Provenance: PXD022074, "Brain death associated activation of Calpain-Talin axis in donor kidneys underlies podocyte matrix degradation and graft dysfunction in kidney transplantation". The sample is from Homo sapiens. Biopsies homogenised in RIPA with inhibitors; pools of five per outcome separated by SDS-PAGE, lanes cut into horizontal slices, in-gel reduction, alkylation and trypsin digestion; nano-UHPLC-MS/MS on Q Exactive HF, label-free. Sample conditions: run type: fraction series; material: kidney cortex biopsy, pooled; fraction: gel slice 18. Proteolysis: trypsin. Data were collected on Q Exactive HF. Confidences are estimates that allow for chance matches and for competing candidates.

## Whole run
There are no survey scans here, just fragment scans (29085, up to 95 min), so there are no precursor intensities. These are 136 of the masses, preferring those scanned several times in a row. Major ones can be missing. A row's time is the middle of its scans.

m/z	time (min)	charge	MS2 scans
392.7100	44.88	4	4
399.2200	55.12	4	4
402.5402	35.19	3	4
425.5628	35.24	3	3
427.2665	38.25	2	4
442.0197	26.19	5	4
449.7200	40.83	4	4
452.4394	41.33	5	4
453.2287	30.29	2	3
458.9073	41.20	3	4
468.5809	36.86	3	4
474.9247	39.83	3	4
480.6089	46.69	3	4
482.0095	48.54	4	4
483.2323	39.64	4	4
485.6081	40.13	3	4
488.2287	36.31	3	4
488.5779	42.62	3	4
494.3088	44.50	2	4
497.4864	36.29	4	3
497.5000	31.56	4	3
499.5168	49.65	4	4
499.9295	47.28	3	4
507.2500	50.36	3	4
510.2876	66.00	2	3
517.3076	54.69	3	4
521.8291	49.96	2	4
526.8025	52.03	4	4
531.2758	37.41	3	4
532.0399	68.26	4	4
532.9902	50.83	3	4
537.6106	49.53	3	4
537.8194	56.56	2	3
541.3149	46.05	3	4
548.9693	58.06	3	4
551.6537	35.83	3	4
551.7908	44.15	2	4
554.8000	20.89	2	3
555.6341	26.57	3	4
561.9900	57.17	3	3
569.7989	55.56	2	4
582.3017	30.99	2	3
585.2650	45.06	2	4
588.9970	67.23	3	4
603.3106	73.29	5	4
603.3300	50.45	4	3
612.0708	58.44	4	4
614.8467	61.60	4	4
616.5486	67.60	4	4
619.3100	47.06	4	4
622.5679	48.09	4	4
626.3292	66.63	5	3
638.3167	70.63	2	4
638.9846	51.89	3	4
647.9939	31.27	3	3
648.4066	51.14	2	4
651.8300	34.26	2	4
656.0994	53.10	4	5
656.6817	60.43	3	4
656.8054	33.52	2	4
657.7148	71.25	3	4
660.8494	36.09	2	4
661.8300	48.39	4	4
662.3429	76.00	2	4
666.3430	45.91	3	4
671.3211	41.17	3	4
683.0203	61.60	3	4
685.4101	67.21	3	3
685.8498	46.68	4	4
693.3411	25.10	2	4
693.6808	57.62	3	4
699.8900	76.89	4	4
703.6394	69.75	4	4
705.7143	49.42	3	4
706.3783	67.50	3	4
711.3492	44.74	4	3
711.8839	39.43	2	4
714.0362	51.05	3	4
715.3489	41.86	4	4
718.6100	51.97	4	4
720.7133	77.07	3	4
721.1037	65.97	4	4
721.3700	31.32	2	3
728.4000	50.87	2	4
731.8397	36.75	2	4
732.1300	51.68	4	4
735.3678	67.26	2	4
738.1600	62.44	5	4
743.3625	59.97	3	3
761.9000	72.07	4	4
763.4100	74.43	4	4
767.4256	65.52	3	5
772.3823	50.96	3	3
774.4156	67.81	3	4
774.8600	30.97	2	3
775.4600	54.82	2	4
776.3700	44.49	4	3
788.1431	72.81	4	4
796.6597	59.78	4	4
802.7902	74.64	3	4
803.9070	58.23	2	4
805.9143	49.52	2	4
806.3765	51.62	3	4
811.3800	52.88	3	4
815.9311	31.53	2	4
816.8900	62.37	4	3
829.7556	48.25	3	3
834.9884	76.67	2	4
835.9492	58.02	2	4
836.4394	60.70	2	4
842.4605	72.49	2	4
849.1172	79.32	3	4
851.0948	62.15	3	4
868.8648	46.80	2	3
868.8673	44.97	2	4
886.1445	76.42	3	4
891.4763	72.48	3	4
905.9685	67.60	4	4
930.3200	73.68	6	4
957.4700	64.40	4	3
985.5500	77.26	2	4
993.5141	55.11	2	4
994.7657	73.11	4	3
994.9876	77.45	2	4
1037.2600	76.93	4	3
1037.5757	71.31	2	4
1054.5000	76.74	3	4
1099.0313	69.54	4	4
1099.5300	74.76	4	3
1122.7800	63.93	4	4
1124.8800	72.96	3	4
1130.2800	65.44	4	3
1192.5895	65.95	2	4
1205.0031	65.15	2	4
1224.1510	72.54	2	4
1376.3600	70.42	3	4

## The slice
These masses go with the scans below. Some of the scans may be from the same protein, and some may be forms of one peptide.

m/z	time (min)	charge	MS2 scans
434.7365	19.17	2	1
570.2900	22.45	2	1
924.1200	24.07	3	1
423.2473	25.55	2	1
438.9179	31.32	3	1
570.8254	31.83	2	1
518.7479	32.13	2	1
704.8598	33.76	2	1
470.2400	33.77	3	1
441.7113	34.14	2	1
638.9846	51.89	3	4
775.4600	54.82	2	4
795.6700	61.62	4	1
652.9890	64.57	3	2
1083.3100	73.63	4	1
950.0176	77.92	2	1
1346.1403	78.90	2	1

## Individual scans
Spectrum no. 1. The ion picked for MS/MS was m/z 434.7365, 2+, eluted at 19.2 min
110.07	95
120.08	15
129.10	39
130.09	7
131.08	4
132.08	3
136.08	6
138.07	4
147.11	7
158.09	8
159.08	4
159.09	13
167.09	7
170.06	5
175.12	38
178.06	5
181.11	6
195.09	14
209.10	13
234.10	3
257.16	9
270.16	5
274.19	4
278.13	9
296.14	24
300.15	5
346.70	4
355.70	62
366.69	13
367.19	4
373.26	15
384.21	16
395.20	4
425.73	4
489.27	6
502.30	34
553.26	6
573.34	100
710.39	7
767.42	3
Assigned peaks: 175.12 -> y1, 274.19 -> y2, 373.26 -> y3, 502.30 -> y4, 573.34 -> y5, 710.39 -> y6, 355.70 -> y6^2, 767.42 -> y7, 384.21 -> y7^2, 159.08 -> b2, 296.14 -> b3, 158.09 -> y1-NH3, 257.16 -> y2-NH3, 346.70 -> y6-H2O^2, 278.13 -> b3-H2O, 131.08 -> a2, 425.73 -> precursor-H2O^2, 167.09 -> internal GH-CO, 181.11 -> internal HA-CO, 195.09 -> internal GH, 209.10 -> internal HA, 300.15 -> internal AEV, 110.07 -> imm. H
Best match: TGHAEVVR [high, 99%]
Source protein: Mitochondrial peptide methionine sulfoxide reductase (MSRA, Q9UJ68)

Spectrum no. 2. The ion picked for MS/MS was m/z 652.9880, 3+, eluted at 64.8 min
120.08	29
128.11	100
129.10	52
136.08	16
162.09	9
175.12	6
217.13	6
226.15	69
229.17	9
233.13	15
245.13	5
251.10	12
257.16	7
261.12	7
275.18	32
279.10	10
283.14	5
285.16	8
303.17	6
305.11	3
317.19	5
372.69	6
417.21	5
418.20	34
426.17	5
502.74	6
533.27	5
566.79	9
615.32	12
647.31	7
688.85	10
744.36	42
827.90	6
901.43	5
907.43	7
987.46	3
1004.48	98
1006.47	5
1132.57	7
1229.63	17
Assigned peaks: 175.12 -> y1, 317.19 -> y3, 533.27 -> y5, 647.31 -> y6, 744.36 -> y7, 372.69 -> y7^2, 907.43 -> y8, 1004.48 -> y9, 502.74 -> y9^2, 1132.57 -> y10, 566.79 -> y10^2, 1229.63 -> y11, 615.32 -> y11^2, 688.85 -> y12^2, 827.90 -> y14^2, 901.43 -> y15^2, 303.17 -> b2, 418.20 -> b3, 987.46 -> y9-NH3, 285.16 -> b2-H2O, 128.11 -> a1, 275.18 -> a2, 217.13 -> internal FP-CO, 226.15 -> internal PK, 233.13 -> internal PY-CO, 245.13 -> internal FP, 251.10 -> internal DY-CO, 261.12 -> internal PY, 279.10 -> internal DY, 426.17 -> internal FDY, 120.08 -> imm. F, 136.08 -> imm. Y
Best match: (+42.01)-LFDYFPKPYPNSEAAR [fairly high, 85%] / other [very low, 15%]
Source protein: Cytochrome c1, heme protein, mitochondrial (CYC1, P08574)

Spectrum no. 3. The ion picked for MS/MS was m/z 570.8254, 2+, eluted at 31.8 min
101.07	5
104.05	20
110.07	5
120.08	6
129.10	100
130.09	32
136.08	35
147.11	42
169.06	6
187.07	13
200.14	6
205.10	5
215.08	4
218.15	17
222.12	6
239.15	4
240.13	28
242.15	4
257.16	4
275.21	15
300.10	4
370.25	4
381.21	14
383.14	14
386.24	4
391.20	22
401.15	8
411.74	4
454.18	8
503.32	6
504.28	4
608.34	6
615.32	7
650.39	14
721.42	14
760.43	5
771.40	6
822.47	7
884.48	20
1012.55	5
Assigned peaks: 147.11 -> y1, 218.15 -> y2, 381.21 -> y3, 608.34 -> y5, 771.40 -> y6, 884.48 -> y7, 1012.55 -> y8, 257.16 -> b2, 370.25 -> b3, 760.43 -> b6, 129.10 -> y1-H2O, 130.09 -> y1-NH3, 200.14 -> y2-H2O, 239.15 -> b2-H2O, 240.13 -> b2-NH3, 242.15 -> internal QL, 391.20 -> internal LYN, 504.28 -> internal LYNI, 101.07 -> imm. Q, 136.08 -> imm. Y
Best match: KQLYNIYAK [high, 99%]
Source protein: ATP-dependent Clp protease proteolytic subunit, mitochondrial (CLPP, Q16740)

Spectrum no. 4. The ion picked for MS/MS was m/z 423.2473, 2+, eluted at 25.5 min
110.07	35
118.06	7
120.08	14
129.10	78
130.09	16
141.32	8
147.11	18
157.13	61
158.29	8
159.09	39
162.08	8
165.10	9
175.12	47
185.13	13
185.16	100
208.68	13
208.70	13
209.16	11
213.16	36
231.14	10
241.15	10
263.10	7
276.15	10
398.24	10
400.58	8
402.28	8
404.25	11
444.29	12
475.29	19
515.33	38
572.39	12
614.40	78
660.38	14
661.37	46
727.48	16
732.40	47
Assigned peaks: 147.11 -> y1, 276.15 -> y2, 404.25 -> y3, 475.29 -> y4, 661.37 -> y5, 732.40 -> y6, 185.13 -> b2, 129.10 -> y1-H2O, 130.09 -> y1-NH3, 157.13 -> a2, 159.09 -> imm. W
Best match: LAWAKEK [high, 99%]
Source protein: Hydroxyacylglutathione hydrolase, mitochondrial (HAGH, Q16775)

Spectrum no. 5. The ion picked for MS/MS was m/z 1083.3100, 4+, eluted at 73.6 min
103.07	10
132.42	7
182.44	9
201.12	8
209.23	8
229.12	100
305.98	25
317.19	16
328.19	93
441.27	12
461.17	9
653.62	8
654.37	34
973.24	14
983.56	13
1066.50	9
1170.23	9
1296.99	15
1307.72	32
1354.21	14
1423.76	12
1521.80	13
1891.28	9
Assigned peaks: 317.19 -> y3, 983.56 -> y9, 1307.72 -> y12, 654.37 -> y12^2, 1296.99 -> y35^3, 229.12 -> b2, 328.19 -> b3, 441.27 -> b4, 201.12 -> a2
Best match: VEVLPALTDN(+0.98)YMYLVIDDETKEAAIVDPVQPQKVVDAAR via the M+1 peak [very low, 35%] / VEVLPALTDNYMYLVIDDETKEAAIVDPVQPQKVVDAAR via the M+2 peak [very low, 25%] / other [low, 40%]
Source protein: Hydroxyacylglutathione hydrolase, mitochondrial (HAGH, Q16775), if the peptide is right

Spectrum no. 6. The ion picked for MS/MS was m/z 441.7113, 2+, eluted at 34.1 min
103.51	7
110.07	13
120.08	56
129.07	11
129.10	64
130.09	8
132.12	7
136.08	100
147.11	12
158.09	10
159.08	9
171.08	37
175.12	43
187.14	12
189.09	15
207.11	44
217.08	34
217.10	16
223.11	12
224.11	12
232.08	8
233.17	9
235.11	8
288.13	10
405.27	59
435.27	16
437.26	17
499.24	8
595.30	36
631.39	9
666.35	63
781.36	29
Assigned peaks: 175.12 -> y1, 435.27 -> y3, 595.30 -> y4, 666.35 -> y5, 781.36 -> y6, 217.08 -> b2, 158.09 -> y1-NH3, 189.09 -> a2, 120.08 -> imm. F
Best match: TDAC(+57.02)FIR [high, 99%]
Source protein: 26S proteasome regulatory subunit 7 (PSMC2, P35998)

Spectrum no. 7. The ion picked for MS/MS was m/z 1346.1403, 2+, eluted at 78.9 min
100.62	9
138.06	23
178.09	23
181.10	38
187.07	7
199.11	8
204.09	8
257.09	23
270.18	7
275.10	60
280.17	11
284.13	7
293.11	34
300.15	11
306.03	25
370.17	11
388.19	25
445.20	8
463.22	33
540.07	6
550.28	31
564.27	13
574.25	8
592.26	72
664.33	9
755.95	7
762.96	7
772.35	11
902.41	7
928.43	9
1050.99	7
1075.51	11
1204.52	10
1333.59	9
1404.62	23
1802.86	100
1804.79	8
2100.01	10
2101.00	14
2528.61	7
Assigned peaks: 550.28 -> y4, 664.33 -> y5, 928.43 -> y7, 1075.51 -> y8, 1333.59 -> y10, 1404.62 -> y11, 1802.86 -> y15, 2100.01 -> y18, 293.11 -> b2, 463.22 -> b4, 592.26 -> b5, 275.10 -> b2-H2O, 388.19 -> b3-H2O, 445.20 -> b4-H2O, 574.25 -> b5-H2O, 772.35 -> b7-H2O, 178.09 -> a1, 564.27 -> a5, 181.10 -> internal PT-H2O, 187.07 -> internal GE, 199.11 -> internal PT, 284.13 -> internal GEP, 300.15 -> internal IGE, 2101.00 -> y18 M+1
Best match: (+42.01)-YSIGEPTVPSTLAEEFTYNPFMR [low, 40%] / other [low, 60%]
Source protein: Hydroxyacylglutathione hydrolase, mitochondrial (HAGH, Q16775), if the peptide is right

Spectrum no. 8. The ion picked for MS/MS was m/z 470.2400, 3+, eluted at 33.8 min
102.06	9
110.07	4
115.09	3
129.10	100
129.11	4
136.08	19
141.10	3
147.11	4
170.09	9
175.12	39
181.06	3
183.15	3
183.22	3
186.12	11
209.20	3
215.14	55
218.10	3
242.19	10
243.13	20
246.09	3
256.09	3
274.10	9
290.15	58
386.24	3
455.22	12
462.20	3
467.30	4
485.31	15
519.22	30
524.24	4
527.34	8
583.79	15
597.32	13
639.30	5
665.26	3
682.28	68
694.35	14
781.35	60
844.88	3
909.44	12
Assigned peaks: 175.12 -> y1, 290.15 -> y2, 462.20 -> y4, 519.22 -> y5, 682.28 -> y6, 781.35 -> y7, 909.44 -> y8, 455.22 -> y8^2, 583.79 -> y11^2, 243.13 -> b2, 665.26 -> y6-NH3, 639.30 -> y12-H2O^2, 215.14 -> a2, 242.19 -> internal LK, 256.09 -> internal ESG-H2O, 274.10 -> internal ESG, 386.24 -> internal SGLK, 102.06 -> imm. E, 129.11 -> imm. R, 136.08 -> imm. Y
Best match: LESGLKVYGGDDR [high, 99%]
Source protein: Hydroxyacylglutathione hydrolase, mitochondrial (HAGH, Q16775)

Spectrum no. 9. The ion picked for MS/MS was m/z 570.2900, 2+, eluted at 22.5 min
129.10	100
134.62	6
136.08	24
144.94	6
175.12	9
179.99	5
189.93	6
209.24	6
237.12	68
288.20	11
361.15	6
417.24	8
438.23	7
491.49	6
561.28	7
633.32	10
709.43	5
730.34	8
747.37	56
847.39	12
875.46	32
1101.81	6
Assigned peaks: 175.12 -> y1, 288.20 -> y2, 417.24 -> y3, 633.32 -> y5, 747.37 -> y6, 875.46 -> y7, 438.23 -> y7^2, 730.34 -> y6-NH3, 237.12 -> a2, 561.28 -> precursor-H2O^2, 136.08 -> imm. Y
Best match: TYKNSEELR [high, 99%]
Source protein: Proteasome inhibitor PI31 subunit (PSMF1, Q92530)

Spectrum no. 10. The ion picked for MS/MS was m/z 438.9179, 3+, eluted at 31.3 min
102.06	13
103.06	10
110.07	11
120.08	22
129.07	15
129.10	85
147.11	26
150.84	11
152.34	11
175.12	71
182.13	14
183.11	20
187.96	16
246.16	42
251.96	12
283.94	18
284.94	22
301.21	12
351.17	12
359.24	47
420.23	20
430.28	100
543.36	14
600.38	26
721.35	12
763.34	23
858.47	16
Assigned peaks: 175.12 -> y1, 246.16 -> y2, 359.24 -> y3, 430.28 -> y4, 543.36 -> y5, 600.38 -> y6, 858.47 -> y8, 102.06 -> imm. E
Best match: QVTKEEGLALAR [high, 99%]
Source protein: GTP-binding protein Rit1 (RIT1, Q92963)

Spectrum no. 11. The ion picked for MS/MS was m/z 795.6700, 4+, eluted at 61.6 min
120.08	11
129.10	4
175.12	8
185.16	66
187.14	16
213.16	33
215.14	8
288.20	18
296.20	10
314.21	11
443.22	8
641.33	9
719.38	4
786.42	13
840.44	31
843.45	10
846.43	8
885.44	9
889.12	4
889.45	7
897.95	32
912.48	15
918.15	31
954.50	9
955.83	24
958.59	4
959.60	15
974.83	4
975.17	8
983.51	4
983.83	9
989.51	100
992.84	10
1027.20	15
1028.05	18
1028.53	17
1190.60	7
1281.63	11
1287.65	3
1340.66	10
Assigned peaks: 175.12 -> y1, 288.20 -> y2, 885.44 -> y7, 443.22 -> y7^2, 1281.63 -> y11, 641.33 -> y11^2, 719.38 -> y12^2, 840.44 -> y14^2, 897.95 -> y15^2, 954.50 -> y16^2, 1190.60 -> y20^2, 846.43 -> y21^3, 889.45 -> y22^3, 213.16 -> b2, 314.21 -> b3, 296.20 -> b3-H2O, 185.16 -> a2, 187.14 -> internal LT-CO, 215.14 -> internal LT, 120.08 -> imm. F
Best match: VLTLSER(+0.98)PLDFLDLERPPTTPQNEEIR [medium, 65%] / VLTLSERPLDFLDLERPPTTPQNEEIR via the M+1 peak [very low, 25%]
Source protein: Mitochondrial fission factor (MFF, Q9GZY8)

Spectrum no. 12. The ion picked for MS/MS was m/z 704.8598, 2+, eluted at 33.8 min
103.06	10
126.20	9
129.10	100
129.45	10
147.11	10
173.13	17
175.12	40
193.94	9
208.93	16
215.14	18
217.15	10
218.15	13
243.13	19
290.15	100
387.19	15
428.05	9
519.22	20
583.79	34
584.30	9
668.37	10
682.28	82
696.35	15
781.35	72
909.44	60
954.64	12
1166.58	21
Same neutral mass as scan 8, in a different charge state and at about the same time. Shared peaks include scan 8's b2, y1, y2, y5, y6, y7, y8 and y11^2.
Assigned peaks: 175.12 -> y1, 290.15 -> y2, 519.22 -> y5, 682.28 -> y6, 781.35 -> y7, 909.44 -> y8, 1166.58 -> y11, 583.79 -> y11^2, 243.13 -> b2, 387.19 -> b4, 215.14 -> a2
Best match: LESGLKVYGGDDR [high, 99%]
Source protein: Hydroxyacylglutathione hydrolase, mitochondrial (HAGH, Q16775)

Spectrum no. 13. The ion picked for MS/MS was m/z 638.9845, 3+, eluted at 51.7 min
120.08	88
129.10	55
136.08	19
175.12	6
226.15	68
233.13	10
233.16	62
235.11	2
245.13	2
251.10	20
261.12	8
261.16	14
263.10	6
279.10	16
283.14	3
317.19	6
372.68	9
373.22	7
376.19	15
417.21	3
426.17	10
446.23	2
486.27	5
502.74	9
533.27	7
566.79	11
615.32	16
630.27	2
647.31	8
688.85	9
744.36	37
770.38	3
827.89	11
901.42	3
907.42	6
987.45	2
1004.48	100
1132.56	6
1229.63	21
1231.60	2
Relative to scan 2, this peptide measures about 42.01 Da lighter. The peaks in common include scan 2's y9^2, y10, y10^2, y11, y11^2, y12^2, y14^2 and y15^2. Shifted by that mass: that scan's b2 to 261.16, b3 to 376.19.
Assigned peaks: 175.12 -> y1, 317.19 -> y3, 446.23 -> y4, 533.27 -> y5, 647.31 -> y6, 744.36 -> y7, 372.68 -> y7^2, 907.42 -> y8, 1004.48 -> y9, 502.74 -> y9^2, 1132.56 -> y10, 566.79 -> y10^2, 1229.63 -> y11, 615.32 -> y11^2, 688.85 -> y12^2, 770.38 -> y13^2, 827.89 -> y14^2, 901.42 -> y15^2, 261.16 -> b2, 376.19 -> b3, 987.45 -> y9-NH3, 233.16 -> a2, 226.15 -> internal PK, 233.13 -> internal PY-CO, 235.11 -> internal FD-CO, 245.13 -> internal FP, 251.10 -> internal DY-CO, 261.12 -> internal PY, 263.10 -> internal FD, 279.10 -> internal DY, 373.22 -> internal FPK, 426.17 -> internal FDY, 486.27 -> internal PKPY, 120.08 -> imm. F, 136.08 -> imm. Y
Best match: LFDYFPKPYPNSEAAR [high, 99%]
Source protein: Cytochrome c1, heme protein, mitochondrial (CYC1, P08574)

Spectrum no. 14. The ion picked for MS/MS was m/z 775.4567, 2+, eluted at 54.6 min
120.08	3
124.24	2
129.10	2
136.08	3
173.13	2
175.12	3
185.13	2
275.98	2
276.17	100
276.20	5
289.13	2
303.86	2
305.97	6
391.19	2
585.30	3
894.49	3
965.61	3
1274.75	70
Assigned peaks: 175.12 -> y1, 276.17 -> y2, 391.19 -> y3, 585.30 -> y5, 185.13 -> b2, 965.61 -> b9, 1274.75 -> b12, 894.49 -> y8-NH3
Best match: ALLEVLGRLPPDTR [fairly high, 90%]
Source protein: Hydroxyacylglutathione hydrolase, mitochondrial (HAGH, Q16775)

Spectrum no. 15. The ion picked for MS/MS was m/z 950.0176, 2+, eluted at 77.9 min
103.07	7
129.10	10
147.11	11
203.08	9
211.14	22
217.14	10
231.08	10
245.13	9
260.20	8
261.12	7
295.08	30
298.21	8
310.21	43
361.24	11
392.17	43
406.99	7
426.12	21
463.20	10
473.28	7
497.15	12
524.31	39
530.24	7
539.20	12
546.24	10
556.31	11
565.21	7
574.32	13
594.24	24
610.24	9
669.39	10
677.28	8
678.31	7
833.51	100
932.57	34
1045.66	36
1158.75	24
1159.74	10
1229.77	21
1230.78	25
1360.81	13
Assigned peaks: 147.11 -> y1, 260.20 -> y2, 361.24 -> y3, 524.31 -> y4, 833.51 -> y7, 932.57 -> y8, 1045.66 -> y9, 1158.75 -> y10, 1229.77 -> y11, 1360.81 -> y12, 245.13 -> b2, 392.17 -> b3, 539.20 -> b4, 129.10 -> y1-H2O, 677.28 -> b6-CH4SO, 217.14 -> a2, 203.08 -> internal MA, 211.14 -> internal PL, 261.12 -> internal LM(+15.99), 295.08 -> internal M(+15.99)M(+15.99), 298.21 -> internal ALL, 310.21 -> internal LVP, 426.12 -> internal M(+15.99)M(+15.99)M, 463.20 -> internal M(+15.99)MAL, 473.28 -> internal PLVY, 497.15 -> internal M(+15.99)M(+15.99)MA, 574.32 -> internal PLVYT, 1230.78 -> y11 M+1
Best match: MLM(+15.99)M(+15.99)MALLVPLVYTIK [medium, 70%] / M(+15.99)LMM(+15.99)MALLVPLVYTIK [very low, 25%]
Source protein: Cytochrome c1, heme protein, mitochondrial (CYC1, P08574)

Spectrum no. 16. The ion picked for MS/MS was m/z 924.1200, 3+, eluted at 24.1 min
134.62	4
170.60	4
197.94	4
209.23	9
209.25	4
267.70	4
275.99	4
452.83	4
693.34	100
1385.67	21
Assigned peaks: none
Best match: unassigned

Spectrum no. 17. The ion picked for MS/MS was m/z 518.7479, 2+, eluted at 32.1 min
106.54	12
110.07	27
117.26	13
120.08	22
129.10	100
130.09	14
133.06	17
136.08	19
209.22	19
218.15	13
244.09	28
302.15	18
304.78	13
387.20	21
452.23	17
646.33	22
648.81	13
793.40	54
Assigned peaks: 387.20 -> y3, 646.33 -> y5, 793.40 -> y6, 244.09 -> b2, 452.23 -> b7^2, 120.08 -> imm. F
Best match: DQFKMPRD [high, 99%]
Source protein: Hydroxyacylglutathione hydrolase, mitochondrial (HAGH, Q16775)

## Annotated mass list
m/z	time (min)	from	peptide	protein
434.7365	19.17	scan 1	TGHAEVVR	MSRA
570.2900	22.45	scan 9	TYKNSEELR	PSMF1
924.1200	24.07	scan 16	unknown	-
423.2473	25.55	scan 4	LAWAKEK	HAGH
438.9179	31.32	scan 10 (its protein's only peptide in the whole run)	QVTKEEGLALAR	RIT1 (rests on one peptide)
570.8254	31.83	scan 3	KQLYNIYAK	CLPP
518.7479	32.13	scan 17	DQFKMPRD	HAGH
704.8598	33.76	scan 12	LESGLKVYGGDDR	HAGH
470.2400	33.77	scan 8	LESGLKVYGGDDR	HAGH
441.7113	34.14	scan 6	TDAC(+57.02)FIR	PSMC2
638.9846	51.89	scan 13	LFDYFPKPYPNSEAAR	CYC1
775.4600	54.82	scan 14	ALLEVLGRLPPDTR	HAGH
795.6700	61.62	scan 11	VLTLSER(+0.98)PLDFLDLERPPTTPQNEEIR (uncertain)	MFF
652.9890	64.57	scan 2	(+42.01)-LFDYFPKPYPNSEAAR	CYC1
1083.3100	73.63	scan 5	VEVLPALTDN(+0.98)YMYLVIDDETKEAAIVDPVQPQKVVDAAR via the M+1 peak (only a guess)	HAGH, if the peptide is right
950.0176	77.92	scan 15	MLM(+15.99)M(+15.99)MALLVPLVYTIK (site uncertain)	CYC1
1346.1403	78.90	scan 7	(+42.01)-YSIGEPTVPSTLAEEFTYNPFMR (only a guess)	HAGH, if the peptide is right

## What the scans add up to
- Scans 2, 13 and 15: 2 peptides of Cytochrome c1, heme protein, mitochondrial (CYC1, P08574). These scans cover residues 171-186 and 292-307 of its 325 residues.
- Scans 4, 8, 12, 14 and 17: 4 peptides of Hydroxyacylglutathione hydrolase, mitochondrial (HAGH, Q16775). These scans cover residues 117-129, 203-216, 245-251 and 301-308 of its 308 residues. Scans 5 and 7 may belong here too.